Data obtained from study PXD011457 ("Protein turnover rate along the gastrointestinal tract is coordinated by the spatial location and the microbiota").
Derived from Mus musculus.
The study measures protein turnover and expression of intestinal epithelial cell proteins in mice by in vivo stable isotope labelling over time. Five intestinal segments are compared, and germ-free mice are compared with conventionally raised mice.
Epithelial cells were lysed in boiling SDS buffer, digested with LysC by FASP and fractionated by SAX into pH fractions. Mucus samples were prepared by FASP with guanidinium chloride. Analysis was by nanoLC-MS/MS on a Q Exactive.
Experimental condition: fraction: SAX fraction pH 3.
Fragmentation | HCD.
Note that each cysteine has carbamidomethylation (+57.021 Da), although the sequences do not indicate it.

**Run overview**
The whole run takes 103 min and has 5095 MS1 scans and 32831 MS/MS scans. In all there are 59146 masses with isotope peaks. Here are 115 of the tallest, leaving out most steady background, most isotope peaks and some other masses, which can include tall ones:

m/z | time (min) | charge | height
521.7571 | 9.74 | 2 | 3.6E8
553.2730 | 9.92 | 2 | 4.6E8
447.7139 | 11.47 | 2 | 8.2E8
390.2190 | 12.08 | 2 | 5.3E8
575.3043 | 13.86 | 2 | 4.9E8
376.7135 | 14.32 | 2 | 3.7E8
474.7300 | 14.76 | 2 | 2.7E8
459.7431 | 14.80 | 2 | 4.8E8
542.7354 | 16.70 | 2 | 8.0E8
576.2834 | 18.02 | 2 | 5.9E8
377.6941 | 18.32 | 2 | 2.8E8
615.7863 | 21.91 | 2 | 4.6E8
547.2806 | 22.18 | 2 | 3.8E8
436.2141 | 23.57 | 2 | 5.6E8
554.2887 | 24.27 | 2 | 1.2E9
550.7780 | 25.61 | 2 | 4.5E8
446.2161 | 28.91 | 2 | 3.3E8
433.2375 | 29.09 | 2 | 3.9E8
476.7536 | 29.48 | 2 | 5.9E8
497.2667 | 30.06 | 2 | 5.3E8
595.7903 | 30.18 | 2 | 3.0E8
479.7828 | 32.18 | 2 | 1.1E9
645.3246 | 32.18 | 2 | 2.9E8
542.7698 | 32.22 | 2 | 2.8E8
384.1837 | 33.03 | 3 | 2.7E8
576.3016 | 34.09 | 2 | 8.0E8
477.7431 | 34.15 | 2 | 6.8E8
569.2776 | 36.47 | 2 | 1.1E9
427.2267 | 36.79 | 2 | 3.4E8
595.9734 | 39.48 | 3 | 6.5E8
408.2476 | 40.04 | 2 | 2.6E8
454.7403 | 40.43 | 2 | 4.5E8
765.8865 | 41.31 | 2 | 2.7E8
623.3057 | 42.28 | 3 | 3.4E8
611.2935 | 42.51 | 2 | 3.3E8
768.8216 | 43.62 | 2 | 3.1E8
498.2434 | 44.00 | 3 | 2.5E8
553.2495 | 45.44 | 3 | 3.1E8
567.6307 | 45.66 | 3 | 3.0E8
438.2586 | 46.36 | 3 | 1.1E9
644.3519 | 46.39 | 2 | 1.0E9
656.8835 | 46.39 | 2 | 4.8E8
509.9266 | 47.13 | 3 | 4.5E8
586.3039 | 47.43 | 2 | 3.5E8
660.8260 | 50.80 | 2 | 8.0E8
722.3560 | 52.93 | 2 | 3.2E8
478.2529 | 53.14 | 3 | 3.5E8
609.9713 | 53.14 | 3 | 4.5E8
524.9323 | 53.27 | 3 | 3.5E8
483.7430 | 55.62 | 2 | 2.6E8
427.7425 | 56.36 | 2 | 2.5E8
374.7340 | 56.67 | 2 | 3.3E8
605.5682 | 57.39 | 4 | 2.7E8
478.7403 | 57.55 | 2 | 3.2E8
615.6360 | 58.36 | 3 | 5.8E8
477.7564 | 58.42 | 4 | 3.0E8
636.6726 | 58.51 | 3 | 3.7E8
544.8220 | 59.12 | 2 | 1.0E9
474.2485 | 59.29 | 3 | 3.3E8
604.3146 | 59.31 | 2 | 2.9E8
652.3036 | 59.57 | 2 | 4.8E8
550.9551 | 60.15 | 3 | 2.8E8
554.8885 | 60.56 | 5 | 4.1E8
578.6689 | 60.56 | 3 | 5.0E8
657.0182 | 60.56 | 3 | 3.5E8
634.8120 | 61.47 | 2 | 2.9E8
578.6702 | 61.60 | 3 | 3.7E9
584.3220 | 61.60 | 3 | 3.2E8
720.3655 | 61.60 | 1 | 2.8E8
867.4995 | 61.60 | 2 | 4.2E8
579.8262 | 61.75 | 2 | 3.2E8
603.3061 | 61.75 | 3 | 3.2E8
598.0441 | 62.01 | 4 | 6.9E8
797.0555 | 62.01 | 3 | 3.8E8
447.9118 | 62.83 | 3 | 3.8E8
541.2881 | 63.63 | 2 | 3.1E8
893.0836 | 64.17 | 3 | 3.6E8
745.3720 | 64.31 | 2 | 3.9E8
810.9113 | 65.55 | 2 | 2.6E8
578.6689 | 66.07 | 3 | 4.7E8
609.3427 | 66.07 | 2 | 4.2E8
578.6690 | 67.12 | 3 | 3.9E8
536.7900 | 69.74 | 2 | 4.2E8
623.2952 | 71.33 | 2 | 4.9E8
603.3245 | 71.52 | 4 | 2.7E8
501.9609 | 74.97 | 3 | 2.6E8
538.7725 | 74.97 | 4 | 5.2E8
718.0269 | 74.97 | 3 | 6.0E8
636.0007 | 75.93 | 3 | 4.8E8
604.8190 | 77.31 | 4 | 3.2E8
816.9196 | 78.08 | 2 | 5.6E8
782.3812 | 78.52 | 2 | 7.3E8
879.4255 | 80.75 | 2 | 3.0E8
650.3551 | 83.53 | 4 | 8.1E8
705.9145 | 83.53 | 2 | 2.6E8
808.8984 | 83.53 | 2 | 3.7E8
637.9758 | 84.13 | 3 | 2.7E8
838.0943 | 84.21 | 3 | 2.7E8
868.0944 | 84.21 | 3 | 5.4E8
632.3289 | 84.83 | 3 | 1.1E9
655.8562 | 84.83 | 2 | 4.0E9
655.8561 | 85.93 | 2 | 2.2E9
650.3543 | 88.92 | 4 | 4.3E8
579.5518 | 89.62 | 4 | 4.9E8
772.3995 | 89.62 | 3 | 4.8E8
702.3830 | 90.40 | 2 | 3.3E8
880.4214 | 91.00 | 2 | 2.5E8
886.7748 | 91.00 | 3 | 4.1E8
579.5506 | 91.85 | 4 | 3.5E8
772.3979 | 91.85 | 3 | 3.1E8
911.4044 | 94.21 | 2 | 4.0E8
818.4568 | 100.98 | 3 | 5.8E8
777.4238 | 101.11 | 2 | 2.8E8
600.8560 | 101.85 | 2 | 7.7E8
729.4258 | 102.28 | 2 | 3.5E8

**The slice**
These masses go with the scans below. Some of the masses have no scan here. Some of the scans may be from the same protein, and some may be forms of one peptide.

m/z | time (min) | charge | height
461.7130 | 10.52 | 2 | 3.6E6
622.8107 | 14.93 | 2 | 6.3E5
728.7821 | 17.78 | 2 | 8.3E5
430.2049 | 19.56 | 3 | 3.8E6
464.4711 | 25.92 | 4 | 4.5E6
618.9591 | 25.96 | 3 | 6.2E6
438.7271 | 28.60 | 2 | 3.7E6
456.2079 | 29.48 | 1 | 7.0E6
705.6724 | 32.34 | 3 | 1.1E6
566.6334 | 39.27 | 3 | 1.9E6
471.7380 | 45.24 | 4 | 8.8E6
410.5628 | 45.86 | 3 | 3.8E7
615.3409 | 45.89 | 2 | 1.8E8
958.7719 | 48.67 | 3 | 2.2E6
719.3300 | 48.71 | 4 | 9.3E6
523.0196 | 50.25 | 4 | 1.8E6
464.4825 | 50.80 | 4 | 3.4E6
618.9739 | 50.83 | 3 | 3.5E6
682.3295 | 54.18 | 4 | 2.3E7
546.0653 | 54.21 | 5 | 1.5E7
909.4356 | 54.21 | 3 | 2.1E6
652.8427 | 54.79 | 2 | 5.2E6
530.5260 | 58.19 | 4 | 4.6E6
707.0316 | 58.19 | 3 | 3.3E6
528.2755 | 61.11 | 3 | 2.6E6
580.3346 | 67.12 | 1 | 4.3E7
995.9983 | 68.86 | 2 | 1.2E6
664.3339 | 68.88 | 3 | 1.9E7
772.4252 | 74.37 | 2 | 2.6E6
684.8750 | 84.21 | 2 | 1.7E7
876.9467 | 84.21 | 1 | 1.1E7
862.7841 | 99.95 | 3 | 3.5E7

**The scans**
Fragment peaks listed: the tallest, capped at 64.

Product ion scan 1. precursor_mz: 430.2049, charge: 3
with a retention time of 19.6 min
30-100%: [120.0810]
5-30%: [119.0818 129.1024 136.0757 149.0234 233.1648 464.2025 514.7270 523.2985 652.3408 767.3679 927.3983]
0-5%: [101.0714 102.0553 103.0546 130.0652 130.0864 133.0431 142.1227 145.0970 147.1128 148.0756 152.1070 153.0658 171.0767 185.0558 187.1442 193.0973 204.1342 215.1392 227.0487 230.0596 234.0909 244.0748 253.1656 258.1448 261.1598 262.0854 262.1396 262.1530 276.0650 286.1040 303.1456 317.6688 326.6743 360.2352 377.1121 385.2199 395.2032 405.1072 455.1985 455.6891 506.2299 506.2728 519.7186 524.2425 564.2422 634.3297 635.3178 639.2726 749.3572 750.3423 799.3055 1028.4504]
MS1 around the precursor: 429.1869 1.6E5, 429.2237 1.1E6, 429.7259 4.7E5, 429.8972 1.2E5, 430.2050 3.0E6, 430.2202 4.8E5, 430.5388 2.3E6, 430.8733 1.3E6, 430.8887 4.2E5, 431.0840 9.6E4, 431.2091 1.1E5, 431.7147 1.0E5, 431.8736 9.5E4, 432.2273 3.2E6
Interpreted peaks:
ion	m/z
immonium E	102.0553
immonium F	120.0810
y1-H2O	129.1024
y1-NH3	130.0864
immonium C(cam)	133.0431
immonium Y	136.0757
y1	147.1128
internal LT-CO	187.1442
y2	204.1342
internal LT	215.1392
a2	233.1648
internal TC-CO	234.0909
internal TC-H2O	244.0748
b2	261.1598
internal TC	262.0854
y4++	262.1530
internal CD	276.0650
y5-H2O++	317.6688
y5++	326.6743
y3	360.2352
internal TCD	377.1121
internal CDE	405.1072
y7-H2O++	455.1985
y7-NH3++	455.6891
y7++	464.2025
y4-NH3	506.2728
y8++	514.7270
y4	523.2985
internal DEYR	564.2422
y5-H2O	634.3297
y5-NH3	635.3178
y5	652.3408
y6-H2O	749.3572
y6-NH3	750.3423
y6	767.3679
y7	927.3983
y8	1028.4504
Best match: FLTCDEYRGK
Estimated confidence: near certain
Source protein: Inositol 1,4,5-trisphosphate-gated calcium channel ITPR3 (Itpr3, P70227)

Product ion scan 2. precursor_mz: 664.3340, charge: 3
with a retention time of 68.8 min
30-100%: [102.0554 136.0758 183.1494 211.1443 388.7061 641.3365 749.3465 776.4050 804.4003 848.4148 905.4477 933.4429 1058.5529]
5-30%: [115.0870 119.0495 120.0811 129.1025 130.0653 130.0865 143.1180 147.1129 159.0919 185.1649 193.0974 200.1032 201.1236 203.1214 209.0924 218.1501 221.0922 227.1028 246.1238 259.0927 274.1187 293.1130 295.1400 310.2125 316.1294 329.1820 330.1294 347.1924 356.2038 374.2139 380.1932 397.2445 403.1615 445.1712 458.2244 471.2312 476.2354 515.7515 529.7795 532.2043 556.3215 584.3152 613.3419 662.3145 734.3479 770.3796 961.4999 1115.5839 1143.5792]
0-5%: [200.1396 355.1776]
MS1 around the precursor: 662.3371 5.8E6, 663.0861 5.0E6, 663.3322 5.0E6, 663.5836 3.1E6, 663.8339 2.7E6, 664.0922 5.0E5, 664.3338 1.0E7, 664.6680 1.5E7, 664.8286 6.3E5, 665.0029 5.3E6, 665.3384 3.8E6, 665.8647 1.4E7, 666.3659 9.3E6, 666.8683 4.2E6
Interpreted peaks:
ion	m/z
immonium E	102.0554
y1-H2O	129.1025
y1-NH3	130.0865
immonium Y	136.0758
y1	147.1129
immonium W	159.0919
internal PL-CO	183.1494
internal GY-CO	193.0974
b2	200.1032
y2-H2O	200.1396
y2-NH3	201.1236
internal EP-H2O	209.0924
internal PL	211.1443
y2	218.1501
internal GY	221.0922
internal EP	227.1028
internal SW-CO	246.1238
internal EE	259.0927
internal SW	274.1187
internal YE	293.1130
internal PLV	310.2125
internal WE	316.1294
y3-H2O	329.1820
internal EEA	330.1294
y3	347.1924
b3	356.2038
internal PLVS	397.2445
internal SWE	403.1615
internal WEE	445.1712
y4-H2O	458.2244
b4	471.2312
y4	476.2354
b9++	515.7515
y9++	529.7795
internal SWEE	532.2043
a5	556.3215
b5	584.3152
a6	613.3419
b6	641.3365
y5	662.3145
y6	749.3465
a7	776.4050
b7	804.4003
y7	848.4148
a8	905.4477
b8	933.4429
y8	961.4999
y9	1058.5529
a10	1115.5839
b10	1143.5792
Best match: AQRDLGYEPLVSWEEAK
Estimated confidence: near certain
Source protein: 3 beta-hydroxysteroid dehydrogenase/Delta 5-->4-isomerase type 3 (Hsd3b3, P26150) (or a close relative)

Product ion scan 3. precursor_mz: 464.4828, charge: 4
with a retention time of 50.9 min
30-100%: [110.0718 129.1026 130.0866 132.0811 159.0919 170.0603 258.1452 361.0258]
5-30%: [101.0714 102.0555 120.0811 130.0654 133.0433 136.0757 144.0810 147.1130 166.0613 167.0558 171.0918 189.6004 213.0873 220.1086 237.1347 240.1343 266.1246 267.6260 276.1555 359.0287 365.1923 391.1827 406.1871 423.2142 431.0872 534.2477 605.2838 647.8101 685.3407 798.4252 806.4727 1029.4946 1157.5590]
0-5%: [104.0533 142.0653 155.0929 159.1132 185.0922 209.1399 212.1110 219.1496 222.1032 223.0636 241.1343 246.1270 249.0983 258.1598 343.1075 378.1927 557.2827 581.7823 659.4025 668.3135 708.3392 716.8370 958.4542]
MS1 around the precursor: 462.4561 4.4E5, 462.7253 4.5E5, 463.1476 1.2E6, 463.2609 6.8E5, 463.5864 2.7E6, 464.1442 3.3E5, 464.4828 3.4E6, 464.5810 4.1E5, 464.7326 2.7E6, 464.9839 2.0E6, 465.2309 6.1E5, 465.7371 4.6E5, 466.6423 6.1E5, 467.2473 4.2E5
Interpreted peaks:
ion	m/z
immonium Q	101.0714
immonium E	102.0555
immonium H	110.0718
y1-H2O	129.1026
y1-NH3	130.0866
immonium C(cam)	133.0433
y1	147.1130
immonium W	159.0919
b3++	212.1110
y2-H2O	258.1452
a2	258.1598
b4-NH3++	267.6260
y2	276.1555
internal VHQ	365.1923
y3	391.1827
b3	423.2142
b4-NH3	534.2477
internal RWVD	557.2827
b9-NH3++	581.7823
b5-NH3	605.2838
y11-NH3++	708.3392
Best match: WVHQACLQRWVDEK
Estimated confidence: very likely
Source protein: E3 ubiquitin-protein ligase MARCHF5 (Marchf5, Q3KNM2)

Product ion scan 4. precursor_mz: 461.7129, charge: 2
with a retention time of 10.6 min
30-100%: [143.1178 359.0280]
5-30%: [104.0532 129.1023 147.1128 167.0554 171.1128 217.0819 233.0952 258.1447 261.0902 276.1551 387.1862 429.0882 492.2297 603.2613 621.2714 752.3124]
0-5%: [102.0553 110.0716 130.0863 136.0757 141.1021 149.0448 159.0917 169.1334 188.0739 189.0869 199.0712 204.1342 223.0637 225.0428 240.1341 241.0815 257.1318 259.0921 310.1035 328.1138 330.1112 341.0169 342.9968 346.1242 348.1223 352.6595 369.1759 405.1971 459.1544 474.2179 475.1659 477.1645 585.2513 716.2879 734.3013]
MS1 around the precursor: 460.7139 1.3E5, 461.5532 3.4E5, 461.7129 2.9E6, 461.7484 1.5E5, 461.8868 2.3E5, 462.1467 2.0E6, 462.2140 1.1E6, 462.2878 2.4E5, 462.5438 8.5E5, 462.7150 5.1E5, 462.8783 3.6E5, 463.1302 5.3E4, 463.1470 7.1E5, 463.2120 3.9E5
Interpreted peaks:
ion	m/z
immonium E	102.0553
immonium M	104.0532
y1-H2O	129.1023
y1-NH3	130.0863
a2	143.1178
y1	147.1128
b2	171.1128
internal ES-CO	189.0869
internal ES-H2O	199.0712
internal ES	217.0819
internal ME-CO	233.0952
internal EE-H2O	241.0815
y2-H2O	258.1447
internal EE	259.0921
internal ME	261.0902
y2	276.1551
internal ESE-H2O	328.1138
internal MES-H2O	330.1112
internal ESE	346.1242
internal MES	348.1223
y3-H2O	387.1862
y3	405.1971
y4-H2O	474.2179
internal ESEE	475.1659
internal MESE	477.1645
y4	492.2297
y5-H2O	603.2613
y5	621.2714
y6-H2O	734.3013
y6	752.3124
Best match: GLMESEEK
Estimated confidence: near certain
Source protein: Inositol 1,4,5-trisphosphate-gated calcium channel ITPR3 (Itpr3, P70227)

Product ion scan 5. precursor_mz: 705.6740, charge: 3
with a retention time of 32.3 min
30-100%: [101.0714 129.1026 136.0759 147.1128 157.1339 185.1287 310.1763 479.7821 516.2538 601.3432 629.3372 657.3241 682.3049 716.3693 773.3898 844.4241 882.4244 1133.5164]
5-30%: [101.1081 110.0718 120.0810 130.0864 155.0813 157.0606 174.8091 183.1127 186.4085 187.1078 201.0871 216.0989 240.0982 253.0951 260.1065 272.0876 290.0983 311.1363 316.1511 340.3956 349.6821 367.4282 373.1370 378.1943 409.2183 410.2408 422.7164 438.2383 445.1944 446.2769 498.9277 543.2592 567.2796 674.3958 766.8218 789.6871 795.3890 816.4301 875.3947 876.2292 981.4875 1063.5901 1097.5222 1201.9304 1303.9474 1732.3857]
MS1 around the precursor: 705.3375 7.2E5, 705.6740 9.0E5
Interpreted peaks:
ion	m/z
immonium Q	101.0714
immonium K	101.1081
y1-H2O	129.1026
y1-NH3	130.0864
immonium Y	136.0759
y1	147.1128
internal VS	187.1078
internal SGA	216.0989
internal SSD-H2O	272.0876
internal SSD	290.0983
y2	310.1763
internal SLD	316.1511
b7-H2O++	349.6821
internal DEQ	373.1370
b8-H2O++	378.1943
b9++	422.7164
y3	438.2383
internal SLDE	445.1944
b5	516.2538
y4	567.2796
a6	601.3432
b6	629.3372
y5	682.3049
b7	716.3693
b8	773.3898
y6	795.3890
a9	816.4301
b9	844.4241
y7	882.4244
y8	981.4875
b12	1133.5164
Best match: RTGSNISGASSDVSLDEQYK as its M+1 isotope
Estimated confidence: near certain
Source protein: Oxysterol-binding protein 1 (Osbp, Q3B7Z2)

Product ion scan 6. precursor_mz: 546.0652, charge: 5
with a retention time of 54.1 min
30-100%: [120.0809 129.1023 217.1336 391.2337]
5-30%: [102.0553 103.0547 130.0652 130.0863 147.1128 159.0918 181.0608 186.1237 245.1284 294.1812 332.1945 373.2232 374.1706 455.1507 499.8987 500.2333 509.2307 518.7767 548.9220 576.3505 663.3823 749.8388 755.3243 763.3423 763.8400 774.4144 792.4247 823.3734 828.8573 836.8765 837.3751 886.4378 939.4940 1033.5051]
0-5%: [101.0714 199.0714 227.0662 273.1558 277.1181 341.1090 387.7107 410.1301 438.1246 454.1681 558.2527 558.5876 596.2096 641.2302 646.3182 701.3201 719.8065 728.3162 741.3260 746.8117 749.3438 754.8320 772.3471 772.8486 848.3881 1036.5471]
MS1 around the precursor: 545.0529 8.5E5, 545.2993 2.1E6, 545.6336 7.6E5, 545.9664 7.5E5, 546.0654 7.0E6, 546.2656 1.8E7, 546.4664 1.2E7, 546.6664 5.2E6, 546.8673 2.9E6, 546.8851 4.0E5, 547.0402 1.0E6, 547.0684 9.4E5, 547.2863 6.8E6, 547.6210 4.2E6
Interpreted peaks:
ion	m/z
a1	101.0714
immonium E	102.0553
immonium F	120.0809
y1-H2O	129.1023
y1-NH3	130.0863
y1	147.1128
immonium W	159.0918
internal GK	186.1237
internal FP-CO	217.1336
b2-NH3	227.0662
internal FP	245.1284
internal SGK	273.1558
internal FE	277.1181
y2	294.1812
y6++	332.1945
b3-NH3	341.1090
y3-H2O	373.2232
internal PFE	374.1706
y7-H2O++	387.7107
y3	391.2337
b4-H2O	454.1681
b4-NH3	455.1507
y9++	518.7767
y5	576.3505
b5-NH3	641.2302
internal PFESGK	646.3182
y6	663.3823
b12-NH3++	728.3162
b13-H2O++	763.3423
b13-NH3++	763.8400
b13++	772.3471
b13++ M+1	772.8486
y7-H2O	774.4144
y7	792.4247
b14-H2O++	836.8765
b14-NH3++	837.3751
y8	939.4940
y9	1036.5471
Best match: QDNNWGKEERQSAFPFESGKPFK
Estimated confidence: very likely
Source protein: Galectin-3 (Lgals3, P16110)

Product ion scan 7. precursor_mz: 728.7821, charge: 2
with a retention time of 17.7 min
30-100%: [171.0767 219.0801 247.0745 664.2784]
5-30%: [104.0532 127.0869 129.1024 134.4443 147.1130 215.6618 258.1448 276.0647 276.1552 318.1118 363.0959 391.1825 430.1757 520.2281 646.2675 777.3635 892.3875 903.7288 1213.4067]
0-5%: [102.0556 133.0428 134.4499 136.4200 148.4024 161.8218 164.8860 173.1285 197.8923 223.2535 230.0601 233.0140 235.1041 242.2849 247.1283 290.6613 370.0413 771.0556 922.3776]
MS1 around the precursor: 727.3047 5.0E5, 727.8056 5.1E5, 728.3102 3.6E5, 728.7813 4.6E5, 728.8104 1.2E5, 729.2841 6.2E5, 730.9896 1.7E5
Interpreted peaks:
ion	m/z
immonium E	102.0556
immonium M	104.0532
y1-H2O	129.1024
immonium C(cam)	133.0428
y1	147.1130
a2	219.0801
b2	247.0745
y2-H2O	258.1448
internal CD	276.0647
y2	276.1552
b3	318.1118
internal SCD	363.0959
y3	391.1825
y4	520.2281
y6-H2O	646.2675
y6	664.2784
y7	777.3635
y8	892.3875
Best match: DMASCDIGSEDEK
Estimated confidence: near certain
Source protein: Suppressor of cytokine signaling 6 (Socs6, Q9JLY0)

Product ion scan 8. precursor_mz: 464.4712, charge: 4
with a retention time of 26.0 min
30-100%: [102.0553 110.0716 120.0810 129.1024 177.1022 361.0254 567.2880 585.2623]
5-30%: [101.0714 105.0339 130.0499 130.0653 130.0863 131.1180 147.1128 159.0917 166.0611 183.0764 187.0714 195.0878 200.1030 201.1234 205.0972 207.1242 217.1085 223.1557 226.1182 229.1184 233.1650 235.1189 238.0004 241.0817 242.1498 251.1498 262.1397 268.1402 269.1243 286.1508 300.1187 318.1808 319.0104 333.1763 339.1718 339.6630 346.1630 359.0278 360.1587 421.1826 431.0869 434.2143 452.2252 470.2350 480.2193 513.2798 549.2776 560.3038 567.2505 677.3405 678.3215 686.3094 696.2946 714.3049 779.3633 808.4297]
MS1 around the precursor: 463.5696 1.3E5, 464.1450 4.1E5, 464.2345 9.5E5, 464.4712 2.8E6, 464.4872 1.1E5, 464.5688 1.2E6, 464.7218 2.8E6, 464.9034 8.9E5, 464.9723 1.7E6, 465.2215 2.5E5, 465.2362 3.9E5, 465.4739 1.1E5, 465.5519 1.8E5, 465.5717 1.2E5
Interpreted peaks:
ion	m/z
immonium Q	101.0714
a1	102.0553
immonium H	110.0716
immonium F	120.0810
y1-H2O	129.1024
y1-NH3	130.0863
y1	147.1128
internal GF-CO	177.1022
internal EG	187.0714
internal HG	195.0878
internal GF	205.0972
internal PH-CO	207.1242
internal QP	226.1182
internal PH	235.1189
internal LQ	242.1498
b2-H2O	268.1402
b2-NH3	269.1243
b2	286.1508
internal PSD	300.1187
internal GFL	318.1808
y3	333.1763
y6-H2O++	339.1718
y6-NH3++	339.6630
internal PHGE	421.1826
b4-H2O	452.2252
b4	470.2350
y5-H2O	549.2776
b5-H2O	567.2505
y5	567.2880
b5	585.2623
y6-H2O	677.3405
y6-NH3	678.3215
a6	686.3094
b6-H2O	696.2946
b6	714.3049
y7	808.4297
Best match: ERPSDEEGFLQPHGEK
Estimated confidence: near certain
Source protein: Inositol 1,4,5-trisphosphate-gated calcium channel ITPR3 (Itpr3, P70227)

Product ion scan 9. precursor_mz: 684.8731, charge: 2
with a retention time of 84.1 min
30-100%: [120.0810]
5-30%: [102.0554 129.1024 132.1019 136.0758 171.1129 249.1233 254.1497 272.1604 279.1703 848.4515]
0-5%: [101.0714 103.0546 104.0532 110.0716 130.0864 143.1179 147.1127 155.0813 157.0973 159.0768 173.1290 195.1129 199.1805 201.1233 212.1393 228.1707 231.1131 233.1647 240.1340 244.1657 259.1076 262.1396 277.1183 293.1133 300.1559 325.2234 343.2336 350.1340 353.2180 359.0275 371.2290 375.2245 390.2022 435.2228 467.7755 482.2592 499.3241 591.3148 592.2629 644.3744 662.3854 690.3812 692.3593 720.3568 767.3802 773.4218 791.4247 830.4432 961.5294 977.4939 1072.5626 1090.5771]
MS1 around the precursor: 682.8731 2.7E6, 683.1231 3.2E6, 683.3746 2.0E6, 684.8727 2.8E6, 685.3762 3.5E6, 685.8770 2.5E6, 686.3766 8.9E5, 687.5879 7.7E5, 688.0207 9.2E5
Interpreted peaks:
ion	m/z
immonium E	102.0554
immonium F	120.0810
y1	132.1019
immonium Y	136.0758
a2	143.1179
internal GT	159.0768
b2	171.1129
internal TV-CO	173.1290
internal TV	201.1233
internal VK	228.1707
a3	244.1657
internal EF-CO	249.1233
b3-H2O	254.1497
internal EF-H2O	259.1076
b3	272.1604
internal EF	277.1183
y2	279.1703
internal YE	293.1133
internal EGI	300.1559
a4	343.2336
internal YEG	350.1340
b4-H2O	353.2180
b4	371.2290
y3-H2O	390.2022
b5	499.3241
b6-H2O	644.3744
b6	662.3854
b7-H2O	773.4218
b7	791.4247
b8-H2O	830.4432
b8	848.4515
b9	961.5294
b10-H2O	1072.5626
b10	1090.5771
Best match: IGTVKYEGIEFI
Estimated confidence: near certain
Source protein: Soluble calcium-activated nucleotidase 1 (Cant1, Q8VCF1)

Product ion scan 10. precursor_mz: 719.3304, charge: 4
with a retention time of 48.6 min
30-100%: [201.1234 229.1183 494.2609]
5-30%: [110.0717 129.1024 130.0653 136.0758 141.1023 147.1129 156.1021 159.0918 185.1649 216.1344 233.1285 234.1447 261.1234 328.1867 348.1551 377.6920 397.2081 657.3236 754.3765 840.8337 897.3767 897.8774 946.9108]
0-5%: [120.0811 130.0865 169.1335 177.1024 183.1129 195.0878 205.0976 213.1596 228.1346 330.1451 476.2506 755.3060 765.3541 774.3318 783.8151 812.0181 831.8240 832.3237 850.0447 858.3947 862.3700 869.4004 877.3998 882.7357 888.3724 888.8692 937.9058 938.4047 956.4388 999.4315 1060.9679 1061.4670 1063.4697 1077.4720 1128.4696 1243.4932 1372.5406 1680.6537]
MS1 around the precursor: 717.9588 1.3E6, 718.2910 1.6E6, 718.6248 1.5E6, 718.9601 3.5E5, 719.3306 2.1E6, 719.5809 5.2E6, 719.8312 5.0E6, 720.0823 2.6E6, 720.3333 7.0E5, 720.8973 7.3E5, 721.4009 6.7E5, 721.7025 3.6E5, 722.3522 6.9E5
Interpreted peaks:
ion	m/z
immonium H	110.0717
y1-H2O	129.1024
y1-NH3	130.0865
immonium Y	136.0758
y1	147.1129
immonium W	159.0918
internal IV-CO	185.1649
internal GH	195.0878
a2	201.1234
internal IV	213.1596
y2-H2O	216.1344
internal LN	228.1346
b2	229.1183
internal PY-CO	233.1285
y2	234.1447
internal PY	261.1234
b3	328.1867
internal PYS-H2O	330.1451
internal PYS	348.1551
y6++	377.6920
y3	397.2081
y4-H2O	476.2506
y4	494.2609
y5	657.3236
y6	754.3765
y20+++	812.0181
y7	869.4004
y22+++	882.7357
y8	956.4388
b18++	1060.9679
b18++ M+1	1061.4670
Best match: DIVLNGHEDEHRESTWSDPYPYSK
Estimated confidence: near certain
Source protein: 3 beta-hydroxysteroid dehydrogenase/Delta 5-->4-isomerase type 3 (Hsd3b3, P26150)

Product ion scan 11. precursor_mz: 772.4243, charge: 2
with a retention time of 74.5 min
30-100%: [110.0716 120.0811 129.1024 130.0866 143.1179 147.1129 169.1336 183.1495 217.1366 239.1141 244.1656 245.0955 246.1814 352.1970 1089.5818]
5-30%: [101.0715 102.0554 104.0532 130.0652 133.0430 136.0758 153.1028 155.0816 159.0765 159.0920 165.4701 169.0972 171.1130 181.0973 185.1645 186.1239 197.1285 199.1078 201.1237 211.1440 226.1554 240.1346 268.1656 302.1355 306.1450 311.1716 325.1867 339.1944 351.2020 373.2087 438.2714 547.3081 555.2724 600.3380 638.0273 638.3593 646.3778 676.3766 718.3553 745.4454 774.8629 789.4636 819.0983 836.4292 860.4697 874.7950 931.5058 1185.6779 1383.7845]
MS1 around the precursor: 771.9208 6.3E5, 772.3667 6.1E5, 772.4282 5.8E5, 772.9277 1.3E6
Interpreted peaks:
ion	m/z
immonium M	104.0532
y1-H2O	129.1024
y1-NH3	130.0866
y1	147.1129
a2	217.1366
y2	246.1814
internal PLG	268.1656
internal VSD	302.1355
y5	547.3081
y6	646.3778
y7	745.4454
y8	860.4697
y9	931.5058
y11	1089.5818
Best match: LMPLGTADVVVSDVK
Estimated confidence: near certain
Source protein: Multivesicular body subunit 12A (Mvb12a, Q78HU3)

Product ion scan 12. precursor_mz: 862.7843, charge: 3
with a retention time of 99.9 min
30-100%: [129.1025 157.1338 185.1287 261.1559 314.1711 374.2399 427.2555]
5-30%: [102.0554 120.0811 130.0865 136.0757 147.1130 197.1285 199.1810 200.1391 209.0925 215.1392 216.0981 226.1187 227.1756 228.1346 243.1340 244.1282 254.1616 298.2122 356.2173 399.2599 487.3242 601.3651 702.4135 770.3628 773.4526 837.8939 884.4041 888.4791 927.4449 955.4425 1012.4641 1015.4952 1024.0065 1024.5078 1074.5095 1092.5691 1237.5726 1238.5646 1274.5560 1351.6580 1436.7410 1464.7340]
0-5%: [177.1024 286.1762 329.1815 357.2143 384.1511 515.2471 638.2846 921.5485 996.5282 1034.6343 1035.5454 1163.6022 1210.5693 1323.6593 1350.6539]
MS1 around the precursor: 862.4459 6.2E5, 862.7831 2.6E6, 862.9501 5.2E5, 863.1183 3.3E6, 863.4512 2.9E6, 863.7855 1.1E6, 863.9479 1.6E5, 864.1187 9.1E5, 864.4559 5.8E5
Interpreted peaks:
ion	m/z
immonium E	102.0554
immonium F	120.0811
y1-H2O	129.1025
y1-NH3	130.0865
y1	147.1130
a2	157.1338
b2	185.1287
internal II-CO	199.1810
internal NI-CO	200.1391
internal LE-CO	215.1392
internal TN	216.0981
internal II	227.1756
internal NI	228.1346
internal LE	243.1340
y2-NH3	244.1282
internal PR	254.1616
y2	261.1559
a3	286.1762
b3	314.1711
internal TNI	329.1815
internal LEI	356.2173
y3-NH3	357.2143
y3	374.2399
a4	399.2599
b4	427.2555
y4	487.3242
y5	601.3651
y6	702.4135
internal PRQLCD	770.3628
y7	773.4526
y8	888.4791
b8	921.5485
y18-NH3++	1015.4952
y18++	1024.0065
b9	1034.6343
y9	1035.5454
y10	1092.5691
y11	1163.6022
Best match: ALEIIPRQLCDNAGFDATNILNK
Estimated confidence: near certain
Source protein: T-complex protein 1 subunit eta (Cct7, P80313)

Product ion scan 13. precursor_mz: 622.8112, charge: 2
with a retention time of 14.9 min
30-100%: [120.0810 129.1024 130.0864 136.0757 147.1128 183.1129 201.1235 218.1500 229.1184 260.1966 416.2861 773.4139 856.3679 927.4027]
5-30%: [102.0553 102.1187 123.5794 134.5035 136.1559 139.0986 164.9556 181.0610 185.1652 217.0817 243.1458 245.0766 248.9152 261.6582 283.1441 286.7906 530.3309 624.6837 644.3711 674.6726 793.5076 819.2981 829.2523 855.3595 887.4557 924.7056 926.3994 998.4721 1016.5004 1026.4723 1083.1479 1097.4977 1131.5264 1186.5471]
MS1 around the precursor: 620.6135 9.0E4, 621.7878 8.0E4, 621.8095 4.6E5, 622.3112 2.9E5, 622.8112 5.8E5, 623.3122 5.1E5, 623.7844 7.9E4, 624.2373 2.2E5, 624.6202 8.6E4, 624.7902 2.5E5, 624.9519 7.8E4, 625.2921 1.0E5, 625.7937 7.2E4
Interpreted peaks:
ion	m/z
immonium E	102.0553
y1-H2O	129.1024
y1-NH3	130.0864
y1	147.1128
a2	201.1235
internal DE-CO	217.0817
b2	229.1184
internal DE	245.0766
y2	260.1966
y4	416.2861
y5	530.3309
y6	644.3711
y7	773.4139
y8	887.4557
y9	1016.5004
y10	1131.5264
Best match: IDENENNGVLK
Estimated confidence: near certain
Source protein: DDB1- and CUL4-associated factor 8 (Dcaf8, Q8N7N5)

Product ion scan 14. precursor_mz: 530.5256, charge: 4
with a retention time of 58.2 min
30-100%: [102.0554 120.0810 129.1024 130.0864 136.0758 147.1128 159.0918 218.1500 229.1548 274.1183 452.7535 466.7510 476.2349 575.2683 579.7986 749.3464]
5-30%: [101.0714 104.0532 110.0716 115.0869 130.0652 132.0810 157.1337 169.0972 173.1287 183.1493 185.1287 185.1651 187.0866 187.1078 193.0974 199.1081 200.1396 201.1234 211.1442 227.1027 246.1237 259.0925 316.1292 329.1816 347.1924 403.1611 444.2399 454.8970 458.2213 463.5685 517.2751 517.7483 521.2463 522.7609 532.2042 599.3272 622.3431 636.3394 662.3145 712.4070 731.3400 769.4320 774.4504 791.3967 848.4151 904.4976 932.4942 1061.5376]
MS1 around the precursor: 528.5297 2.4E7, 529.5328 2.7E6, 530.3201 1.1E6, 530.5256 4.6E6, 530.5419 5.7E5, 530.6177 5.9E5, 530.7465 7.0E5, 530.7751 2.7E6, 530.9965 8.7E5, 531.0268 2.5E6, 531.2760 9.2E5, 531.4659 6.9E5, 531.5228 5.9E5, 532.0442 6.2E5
Compared with scan 2, this peptide measures about 128.09 Da heavier. Recurring here: scan 2's y1, y2, y3, y4, y5, y6 and y7. Moved by the same mass: scan 2's b4 to 599.3272 (b5 here), b5 to 712.4070 (b6 here), b6 to 769.4320 (b7 here), b7 to 932.4942 (b8 here), b8 to 1061.5376 (b9 here).
Interpreted peaks:
ion	m/z
immonium Q	101.0714
immonium E	102.0554
y1-H2O	129.1024
y1-NH3	130.0864
immonium Y	136.0758
y1	147.1128
immonium W	159.0918
internal VS-H2O	169.0972
internal PL-CO	183.1493
internal VS	187.1078
internal EP-CO	199.1081
b2	200.1396
y2-NH3	201.1234
internal PL	211.1442
y2	218.1500
internal EP	227.1027
internal SW-CO	246.1237
internal EE	259.0925
internal SW	274.1183
internal WE	316.1292
y3-H2O	329.1816
y3	347.1924
internal SWE	403.1611
y4-H2O	458.2213
b8++	466.7510
y4	476.2349
b9-NH3++	522.7609
internal SWEE	532.2042
b10++	579.7986
b5	599.3272
b11++	636.3394
y5	662.3145
b6	712.4070
y6-H2O	731.3400
y6	749.3464
b7	769.4320
y7	848.4151
a8	904.4976
b8	932.4942
b9	1061.5376
Best match: KAQRDLGYEPLVSWEEAK
Estimated confidence: near certain
Source protein: 3 beta-hydroxysteroid dehydrogenase/Delta 5-->4-isomerase type 3 (Hsd3b3, P26150) (or a close relative)

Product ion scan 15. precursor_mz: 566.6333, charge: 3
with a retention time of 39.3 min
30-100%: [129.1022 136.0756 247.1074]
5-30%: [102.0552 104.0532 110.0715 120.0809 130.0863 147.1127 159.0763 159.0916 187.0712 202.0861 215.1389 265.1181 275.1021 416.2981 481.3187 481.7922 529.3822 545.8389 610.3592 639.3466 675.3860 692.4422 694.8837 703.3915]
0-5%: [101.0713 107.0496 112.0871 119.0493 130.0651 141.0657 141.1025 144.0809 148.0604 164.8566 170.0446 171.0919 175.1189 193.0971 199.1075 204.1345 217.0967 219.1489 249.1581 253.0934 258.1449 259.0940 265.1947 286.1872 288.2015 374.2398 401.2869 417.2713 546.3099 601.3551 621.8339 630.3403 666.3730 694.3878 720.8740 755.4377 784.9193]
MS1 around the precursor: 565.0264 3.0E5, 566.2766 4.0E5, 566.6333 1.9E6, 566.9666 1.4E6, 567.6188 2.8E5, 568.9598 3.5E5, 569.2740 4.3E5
Interpreted peaks:
ion	m/z
a1	102.0552
immonium R-NH3	112.0871
y1-H2O	129.1022
y1-NH3	130.0863
immonium Y	136.0756
y1	147.1127
internal GE-CO	159.0763
internal GE	187.0712
internal EE	259.0940
a2	265.1181
y4++	265.1947
b2-H2O	275.1021
y2-NH3	286.1872
y3	416.2981
y7++	481.3187
y4	529.3822
y8++	545.8389
y9-H2O++	601.3551
y9++	610.3592
y10-NH3++	666.3730
y5	692.4422
y11-H2O++	694.3878
y11-NH3++	694.8837
y11++	703.3915
y12++	784.9193
Best match: EYGEEERLYIIRK
Estimated confidence: near certain
Source protein: DnaJ homolog subfamily C member 25 (Dnajc25, A2ALW5)

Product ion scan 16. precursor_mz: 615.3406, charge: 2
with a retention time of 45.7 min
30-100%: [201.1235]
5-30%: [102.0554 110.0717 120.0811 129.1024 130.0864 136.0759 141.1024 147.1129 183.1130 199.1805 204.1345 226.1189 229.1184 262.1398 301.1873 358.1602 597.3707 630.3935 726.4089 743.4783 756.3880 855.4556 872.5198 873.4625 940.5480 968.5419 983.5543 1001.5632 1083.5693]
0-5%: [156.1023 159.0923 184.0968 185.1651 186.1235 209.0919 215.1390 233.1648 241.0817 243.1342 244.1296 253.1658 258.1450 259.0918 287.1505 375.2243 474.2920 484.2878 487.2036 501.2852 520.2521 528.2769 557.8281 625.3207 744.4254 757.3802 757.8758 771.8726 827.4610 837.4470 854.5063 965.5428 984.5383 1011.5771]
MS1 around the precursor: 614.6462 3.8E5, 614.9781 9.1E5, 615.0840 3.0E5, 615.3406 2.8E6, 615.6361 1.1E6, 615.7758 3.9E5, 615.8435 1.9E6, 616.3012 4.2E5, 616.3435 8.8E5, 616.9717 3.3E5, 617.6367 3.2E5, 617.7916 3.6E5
Interpreted peaks:
ion	m/z
immonium E	102.0554
y1-H2O	129.1024
y1-NH3	130.0864
y1	147.1129
a2	201.1235
internal LE-CO	215.1390
b2	229.1184
internal EE-H2O	241.0817
internal LE	243.1342
y2-H2O	244.1296
internal EE	259.0918
y2	262.1398
b3	358.1602
y3	375.2243
y4	474.2920
internal RVLD	484.2878
b4	487.2036
y8++	501.2852
internal EEIR	528.2769
y9++	557.8281
y5	630.3935
y6	743.4783
b6	756.3880
a7	827.4610
b7-H2O	837.4470
y7-H2O	854.5063
b7	855.4556
y7	872.5198
a8	940.5480
b8	968.5419
y8-H2O	983.5543
y8-NH3	984.5383
y8	1001.5632
b9	1083.5693
Best match: DLEEIRVLDK
Estimated confidence: near certain
Source protein: 3 beta-hydroxysteroid dehydrogenase/Delta 5-->4-isomerase type 3 (Hsd3b3, P26150) (or a close relative)

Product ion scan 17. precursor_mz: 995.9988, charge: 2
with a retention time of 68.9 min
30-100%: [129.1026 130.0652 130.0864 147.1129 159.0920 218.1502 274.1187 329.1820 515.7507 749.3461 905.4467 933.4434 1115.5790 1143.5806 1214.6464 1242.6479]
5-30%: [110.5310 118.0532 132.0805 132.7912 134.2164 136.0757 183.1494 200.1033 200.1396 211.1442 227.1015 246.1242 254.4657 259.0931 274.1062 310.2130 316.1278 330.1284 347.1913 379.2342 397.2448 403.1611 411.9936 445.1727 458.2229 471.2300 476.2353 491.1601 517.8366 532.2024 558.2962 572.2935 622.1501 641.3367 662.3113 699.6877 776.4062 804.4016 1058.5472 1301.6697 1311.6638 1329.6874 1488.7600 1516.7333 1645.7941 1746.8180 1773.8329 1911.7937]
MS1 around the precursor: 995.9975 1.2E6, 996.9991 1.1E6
Same neutral mass as scan 2, in a different charge state and at about the same time. Shared peaks include scan 2's b10, y1, y2, y3, y4, y5, y6 and y9.
Interpreted peaks:
ion	m/z
y1-H2O	129.1026
y1-NH3	130.0864
immonium Y	136.0757
y1	147.1129
immonium W	159.0920
internal PL-CO	183.1494
b2	200.1033
y2-H2O	200.1396
internal PL	211.1442
y2	218.1502
internal EP	227.1015
internal SW-CO	246.1242
internal EE	259.0931
internal SW	274.1187
internal PLV	310.2130
internal WE	316.1278
y3-H2O	329.1820
internal EEA	330.1284
y3	347.1913
internal PLVS	397.2448
internal SWE	403.1611
internal WEE	445.1727
y4-H2O	458.2229
b4	471.2300
y4	476.2353
b9++	515.7507
internal SWEE	532.2024
b10++	572.2935
b6	641.3367
y5	662.3113
y6	749.3461
a7	776.4062
b7	804.4016
a8	905.4467
b8	933.4434
y9	1058.5472
a10	1115.5790
b10	1143.5806
a11	1214.6464
b11	1242.6479
b12-H2O	1311.6638
b12	1329.6874
b15	1773.8329
Best match: AQRDLGYEPLVSWEEAK
Estimated confidence: near certain
Source protein: 3 beta-hydroxysteroid dehydrogenase/Delta 5-->4-isomerase type 3 (Hsd3b3, P26150) (or a close relative)

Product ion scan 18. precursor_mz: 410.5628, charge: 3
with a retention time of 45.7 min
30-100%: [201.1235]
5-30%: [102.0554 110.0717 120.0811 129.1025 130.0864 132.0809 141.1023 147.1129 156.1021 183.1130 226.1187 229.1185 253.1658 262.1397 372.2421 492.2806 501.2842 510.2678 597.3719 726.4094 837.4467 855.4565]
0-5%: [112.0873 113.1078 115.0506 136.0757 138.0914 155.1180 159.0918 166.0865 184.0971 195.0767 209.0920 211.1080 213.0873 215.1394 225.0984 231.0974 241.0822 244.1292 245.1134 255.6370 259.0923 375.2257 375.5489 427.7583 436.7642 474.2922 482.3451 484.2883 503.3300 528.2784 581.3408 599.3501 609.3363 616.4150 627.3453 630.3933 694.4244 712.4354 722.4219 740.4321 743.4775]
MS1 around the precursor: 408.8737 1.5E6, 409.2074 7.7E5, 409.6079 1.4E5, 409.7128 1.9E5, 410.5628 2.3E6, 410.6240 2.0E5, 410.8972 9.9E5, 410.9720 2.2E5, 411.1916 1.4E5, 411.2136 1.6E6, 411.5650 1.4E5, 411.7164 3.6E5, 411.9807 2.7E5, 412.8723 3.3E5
The same neutral mass as scan 16, at another charge and at about the same time. Recurring here: scan 16's b7, y1, y2, y3, y4, y5, y6 and y8++.
Interpreted peaks:
ion	m/z
immonium E	102.0554
immonium R-NH3	112.0873
y1-H2O	129.1025
y1-NH3	130.0864
y1	147.1129
a2	201.1235
b2-H2O	211.1080
b2	229.1185
internal EE-CO	231.0974
internal EE-H2O	241.0822
y2-H2O	244.1292
y2-NH3	245.1134
internal EE	259.0923
y2	262.1397
y6++	372.2421
y3	375.2257
y7-H2O++	427.7583
y7++	436.7642
y4	474.2922
internal IRVL	482.3451
internal RVLD	484.2883
y8-H2O++	492.2806
y8++	501.2842
internal EEIR	528.2784
y5	630.3933
y6	743.4775
b7-H2O	837.4467
b7	855.4565
Best match: DLEEIRVLDK
Estimated confidence: near certain
Source protein: 3 beta-hydroxysteroid dehydrogenase/Delta 5-->4-isomerase type 3 (Hsd3b3, P26150) (or a close relative)

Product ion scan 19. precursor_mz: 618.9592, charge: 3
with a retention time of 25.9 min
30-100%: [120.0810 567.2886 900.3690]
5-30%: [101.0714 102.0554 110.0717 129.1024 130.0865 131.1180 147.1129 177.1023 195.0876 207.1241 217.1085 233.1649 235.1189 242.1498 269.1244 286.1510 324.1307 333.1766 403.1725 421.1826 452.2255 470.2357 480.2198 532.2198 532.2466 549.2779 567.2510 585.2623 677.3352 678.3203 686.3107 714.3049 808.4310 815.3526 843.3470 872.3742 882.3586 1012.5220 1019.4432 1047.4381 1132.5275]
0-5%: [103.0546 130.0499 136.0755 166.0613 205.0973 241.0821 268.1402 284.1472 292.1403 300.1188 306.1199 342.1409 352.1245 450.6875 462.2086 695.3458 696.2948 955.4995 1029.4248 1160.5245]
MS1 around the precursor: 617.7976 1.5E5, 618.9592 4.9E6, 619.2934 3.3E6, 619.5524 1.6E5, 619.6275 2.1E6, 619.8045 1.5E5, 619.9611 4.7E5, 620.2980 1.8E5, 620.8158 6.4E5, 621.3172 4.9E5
The same neutral mass as scan 8, in a different charge state and at about the same time. The peaks in common include scan 8's b2, b4, b5, b6, y1, y3, y5 and y7.
Interpreted peaks:
ion	m/z
immonium Q	101.0714
a1	102.0554
immonium H	110.0717
immonium F	120.0810
y1-H2O	129.1024
y1-NH3	130.0865
y1	147.1129
internal GF-CO	177.1023
internal HG	195.0876
internal GF	205.0973
internal PH-CO	207.1241
internal PH	235.1189
internal LQ	242.1498
b2-H2O	268.1402
b2-NH3	269.1244
y5++	284.1472
b2	286.1510
internal PHG	292.1403
internal PSD	300.1188
internal HGE-H2O	306.1199
internal HGE	324.1307
y3	333.1766
internal PHGE	421.1826
b8++	450.6875
b4-H2O	452.2255
b4	470.2357
y5-H2O	549.2779
b5-H2O	567.2510
y5	567.2886
b5	585.2623
y6-H2O	677.3352
y6-NH3	678.3203
a6	686.3107
y6	695.3458
b6-H2O	696.2948
b6	714.3049
y7	808.4310
a7	815.3526
b7	843.3470
a8	872.3742
b8-H2O	882.3586
b8	900.3690
y8	955.4995
y9	1012.5220
a9	1019.4432
b9-H2O	1029.4248
b9	1047.4381
a10	1132.5275
b10	1160.5245
Best match: ERPSDEEGFLQPHGEK
Estimated confidence: near certain
Source protein: Inositol 1,4,5-trisphosphate-gated calcium channel ITPR3 (Itpr3, P70227)

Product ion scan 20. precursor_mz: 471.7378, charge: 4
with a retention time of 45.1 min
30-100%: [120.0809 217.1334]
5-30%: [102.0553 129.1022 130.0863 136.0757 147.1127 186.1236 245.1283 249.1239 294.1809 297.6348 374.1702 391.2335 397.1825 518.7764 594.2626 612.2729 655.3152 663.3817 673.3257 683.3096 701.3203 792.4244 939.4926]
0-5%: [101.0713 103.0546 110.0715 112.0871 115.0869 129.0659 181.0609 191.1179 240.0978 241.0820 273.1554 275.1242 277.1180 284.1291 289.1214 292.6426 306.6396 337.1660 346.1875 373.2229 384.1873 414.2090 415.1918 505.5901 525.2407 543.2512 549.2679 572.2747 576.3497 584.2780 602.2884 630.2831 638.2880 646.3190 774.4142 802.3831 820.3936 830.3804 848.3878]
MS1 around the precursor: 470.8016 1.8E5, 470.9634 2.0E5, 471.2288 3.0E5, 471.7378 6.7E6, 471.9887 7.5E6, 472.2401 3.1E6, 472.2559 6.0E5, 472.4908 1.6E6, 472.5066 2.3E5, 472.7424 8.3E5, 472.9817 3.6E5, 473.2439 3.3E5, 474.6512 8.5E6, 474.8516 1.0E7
Against scan 6, this peptide measures about 842.37 Da lighter. Recurring here: that scan's y1, y2, y3, y5, y6, y7, y8 and y9++.
Interpreted peaks:
ion	m/z
immonium Q	101.0713
a1	102.0553
immonium R-NH3	112.0871
immonium F	120.0809
y1-H2O	129.1022
y1-NH3	130.0863
y1	147.1127
internal GK	186.1236
internal FP-CO	217.1334
b2-H2O	241.0820
internal FP	245.1283
internal FE-CO	249.1239
internal SGK	273.1554
internal FE	277.1180
y2	294.1809
b5-H2O++	306.6396
y9+++	346.1875
y3-H2O	373.2229
internal PFE	374.1702
y3	391.2335
b3-H2O	397.1825
internal ERQ	414.2090
b3	415.1918
y9++	518.7764
b4-H2O	525.2407
b4	543.2512
y5	576.3497
a5	602.2884
b5-H2O	612.2729
b5	630.2831
internal PFESGK	646.3190
y6	663.3817
a6	673.3257
b12++	683.3096
b6	701.3203
y7-H2O	774.4142
y7	792.4244
a7	820.3936
b7-H2O	830.3804
b7	848.3878
y8	939.4926
Best match: EERQSAFPFESGKPFK
Estimated confidence: near certain
Source protein: Galectin-3 (Lgals3, P16110)

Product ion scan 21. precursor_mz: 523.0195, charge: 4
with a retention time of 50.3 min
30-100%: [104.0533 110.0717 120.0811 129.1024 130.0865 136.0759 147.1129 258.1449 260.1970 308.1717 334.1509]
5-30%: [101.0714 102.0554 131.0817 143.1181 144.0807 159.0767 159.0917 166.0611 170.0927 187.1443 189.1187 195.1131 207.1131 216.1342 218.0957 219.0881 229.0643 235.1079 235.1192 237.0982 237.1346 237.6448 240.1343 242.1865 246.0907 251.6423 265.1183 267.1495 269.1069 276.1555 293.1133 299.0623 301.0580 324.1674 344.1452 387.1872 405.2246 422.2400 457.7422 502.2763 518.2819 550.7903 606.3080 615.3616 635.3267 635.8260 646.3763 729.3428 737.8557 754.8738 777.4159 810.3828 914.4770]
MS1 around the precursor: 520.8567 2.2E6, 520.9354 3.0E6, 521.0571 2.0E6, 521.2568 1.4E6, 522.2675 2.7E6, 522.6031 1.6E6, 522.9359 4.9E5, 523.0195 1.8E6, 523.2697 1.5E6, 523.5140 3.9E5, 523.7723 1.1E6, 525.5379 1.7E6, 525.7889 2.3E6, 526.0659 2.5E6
Interpreted peaks:
ion	m/z
immonium E	102.0554
immonium M	104.0533
immonium H	110.0717
y1-H2O	129.1024
y1-NH3	130.0865
y1	147.1129
b2	237.1346
b5++	251.6423
y2-H2O	258.1449
y2	276.1555
b3	308.1717
internal SVH	324.1674
y3-H2O	387.1872
b4	405.2246
internal PPIN	422.2400
y7++	457.7422
b5	502.2763
y4	518.2819
y9++	550.7903
y10-H2O++	606.3080
b6	615.3616
y5	646.3763
y12-NH3++	729.3428
y12++	737.8557
y6	777.4159
y7	914.4770
Best match: VHAPPINMESVHMKIEEK
Estimated confidence: near certain
Source protein: Coatomer subunit delta (Arcn1, Q5XJY5)

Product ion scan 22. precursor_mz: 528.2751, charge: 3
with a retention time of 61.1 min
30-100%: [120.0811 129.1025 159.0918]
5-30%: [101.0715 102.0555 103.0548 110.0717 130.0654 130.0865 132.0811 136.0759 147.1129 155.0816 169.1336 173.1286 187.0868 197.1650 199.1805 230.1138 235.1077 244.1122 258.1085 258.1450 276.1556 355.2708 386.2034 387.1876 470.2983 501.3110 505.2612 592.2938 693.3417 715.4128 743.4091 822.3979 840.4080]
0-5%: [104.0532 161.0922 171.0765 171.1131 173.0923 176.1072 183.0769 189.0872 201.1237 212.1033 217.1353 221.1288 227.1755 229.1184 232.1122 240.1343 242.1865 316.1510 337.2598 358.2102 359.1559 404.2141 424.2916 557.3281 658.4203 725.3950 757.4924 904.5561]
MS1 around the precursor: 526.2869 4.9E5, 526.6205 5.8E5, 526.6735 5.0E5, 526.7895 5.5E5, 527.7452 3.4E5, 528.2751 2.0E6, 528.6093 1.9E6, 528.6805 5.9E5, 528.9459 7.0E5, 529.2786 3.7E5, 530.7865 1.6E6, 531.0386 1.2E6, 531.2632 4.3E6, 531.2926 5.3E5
Interpreted peaks:
ion	m/z
immonium Q	101.0715
immonium E	102.0555
immonium F	120.0811
y1-H2O	129.1025
y1-NH3	130.0865
y1	147.1129
immonium W	159.0918
internal TS-CO	161.0922
b3-H2O++	169.1336
internal TS-H2O	171.0765
internal TS	189.0872
internal LL-CO	199.1805
internal LD-CO	201.1237
internal TQ-H2O	212.1033
internal LL	227.1755
internal LD	229.1184
internal TQ	230.1138
b2	242.1865
internal QE	258.1085
y2-H2O	258.1450
y2	276.1556
internal LDS	316.1510
b3-H2O	337.2598
b3	355.2708
internal TQE	359.1559
y3-H2O	386.2034
y3-NH3	387.1876
y3	404.2141
b4	470.2983
y4	505.2612
b5	557.3281
y5	592.2938
y6	693.3417
a6	715.4128
b6-H2O	725.3950
b6	743.4091
y7-H2O	822.3979
y7	840.4080
Best match: KLLDSWFTSTQEK
Estimated confidence: near certain
Source protein: Protein jagunal homolog 1 (Jagn1, Q5XKN4)

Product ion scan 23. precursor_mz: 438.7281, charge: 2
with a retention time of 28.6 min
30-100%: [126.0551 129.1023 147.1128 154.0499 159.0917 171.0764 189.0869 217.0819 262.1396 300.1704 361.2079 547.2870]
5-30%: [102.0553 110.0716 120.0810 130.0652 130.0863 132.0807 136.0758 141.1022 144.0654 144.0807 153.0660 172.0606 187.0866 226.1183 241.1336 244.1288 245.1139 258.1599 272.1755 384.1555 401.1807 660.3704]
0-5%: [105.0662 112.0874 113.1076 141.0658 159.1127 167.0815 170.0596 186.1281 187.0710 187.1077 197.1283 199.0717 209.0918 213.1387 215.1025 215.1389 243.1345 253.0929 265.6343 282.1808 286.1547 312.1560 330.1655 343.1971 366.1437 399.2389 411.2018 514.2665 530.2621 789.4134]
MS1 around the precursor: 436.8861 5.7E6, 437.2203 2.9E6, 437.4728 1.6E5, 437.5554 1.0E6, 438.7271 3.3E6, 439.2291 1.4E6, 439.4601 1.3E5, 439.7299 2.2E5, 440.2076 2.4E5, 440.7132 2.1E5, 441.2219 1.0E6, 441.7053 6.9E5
Interpreted peaks:
ion	m/z
immonium E	102.0553
y1-H2O	129.1023
y1-NH3	130.0863
y1	147.1128
immonium W	159.0917
internal VD-CO	187.1077
a2	189.0869
b2-H2O	199.0717
internal VD	215.1025
internal EL-CO	215.1389
b2	217.0819
internal EL	243.1345
y2-H2O	244.1288
y2-NH3	245.1139
internal WV-CO	258.1599
y2	262.1396
y4-NH3++	265.6343
internal LW-CO	272.1755
internal WV	286.1547
internal LW	300.1704
b3-H2O	312.1560
b3	330.1655
y3-H2O	343.1971
y3	361.2079
internal LWV	399.2389
internal WVD	401.1807
internal LWVD	514.2665
y4-NH3	530.2621
y4	547.2870
y5	660.3704
y6	789.4134
Best match: SELWVDK
Estimated confidence: near certain
Source protein: Inositol 1,4,5-trisphosphate-gated calcium channel ITPR3 (Itpr3, P70227)

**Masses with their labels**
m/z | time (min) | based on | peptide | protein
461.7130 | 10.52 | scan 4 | GLMESEEK | Itpr3
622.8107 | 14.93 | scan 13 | IDENENNGVLK | Dcaf8
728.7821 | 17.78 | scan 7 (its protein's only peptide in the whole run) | DMASCDIGSEDEK | Socs6 (rests on one peptide)
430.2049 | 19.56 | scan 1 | FLTCDEYRGK | Itpr3
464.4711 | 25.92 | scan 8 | ERPSDEEGFLQPHGEK | Itpr3
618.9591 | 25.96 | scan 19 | ERPSDEEGFLQPHGEK | Itpr3
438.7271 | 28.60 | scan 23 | SELWVDK | Itpr3
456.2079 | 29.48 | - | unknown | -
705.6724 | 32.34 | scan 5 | RTGSNISGASSDVSLDEQYK as its M+1 isotope | Osbp
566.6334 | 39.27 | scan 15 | EYGEEERLYIIRK | Dnajc25
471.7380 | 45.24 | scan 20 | EERQSAFPFESGKPFK | Lgals3
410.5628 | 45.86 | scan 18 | DLEEIRVLDK | Hsd3b3 (or a close relative)
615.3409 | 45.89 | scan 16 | DLEEIRVLDK | Hsd3b3 (or a close relative)
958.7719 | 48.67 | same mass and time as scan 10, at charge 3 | DIVLNGHEDEHRESTWSDPYPYSK | Hsd3b3
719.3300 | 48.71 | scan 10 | DIVLNGHEDEHRESTWSDPYPYSK | Hsd3b3
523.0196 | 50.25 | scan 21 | VHAPPINMESVHMKIEEK | Arcn1
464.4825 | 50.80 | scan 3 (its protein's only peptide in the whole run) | WVHQACLQRWVDEK | Marchf5 (rests on one peptide)
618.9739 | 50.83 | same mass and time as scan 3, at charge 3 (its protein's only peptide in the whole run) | WVHQACLQRWVDEK | Marchf5 (rests on one peptide)
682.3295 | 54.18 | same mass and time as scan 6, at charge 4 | QDNNWGKEERQSAFPFESGKPFK | Lgals3
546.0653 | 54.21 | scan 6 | QDNNWGKEERQSAFPFESGKPFK | Lgals3
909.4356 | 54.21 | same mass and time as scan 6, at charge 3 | QDNNWGKEERQSAFPFESGKPFK | Lgals3
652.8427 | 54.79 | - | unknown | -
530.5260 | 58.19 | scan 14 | KAQRDLGYEPLVSWEEAK | Hsd3b3 (or a close relative)
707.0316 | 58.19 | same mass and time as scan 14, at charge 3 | KAQRDLGYEPLVSWEEAK | Hsd3b3 (or a close relative)
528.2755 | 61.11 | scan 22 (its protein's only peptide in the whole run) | KLLDSWFTSTQEK | Jagn1 (rests on one peptide)
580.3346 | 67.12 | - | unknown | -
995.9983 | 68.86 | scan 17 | AQRDLGYEPLVSWEEAK | Hsd3b3 (or a close relative)
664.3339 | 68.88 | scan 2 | AQRDLGYEPLVSWEEAK | Hsd3b3 (or a close relative)
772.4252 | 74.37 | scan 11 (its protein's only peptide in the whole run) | LMPLGTADVVVSDVK | Mvb12a (rests on one peptide)
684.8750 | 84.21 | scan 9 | IGTVKYEGIEFI | Cant1
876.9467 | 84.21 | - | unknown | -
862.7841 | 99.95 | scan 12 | ALEIIPRQLCDNAGFDATNILNK | Cct7

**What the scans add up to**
- Scans 1, 4, 8, 19 and 23: 4 peptides of Inositol 1,4,5-trisphosphate-gated calcium channel ITPR3 (Itpr3, P70227). These scans cover residues 251-260, 1124-1130, 1149-1164 and 1653-1660 of its 2670 residues.
- Scans 2, 10, 14, 16, 17 and 18: 4 peptides of 3 beta-hydroxysteroid dehydrogenase/Delta 5-->4-isomerase type 3 (Hsd3b3, P26150). These scans cover residues 28-37, 136-159 and 333-350 of its 373 residues. 3 of the peptides could also come from a close relative.
- Scans 6 and 20: 2 peptides of Galectin-3 (Lgals3, P16110). These scans cover residues 191-213 of its 264 residues.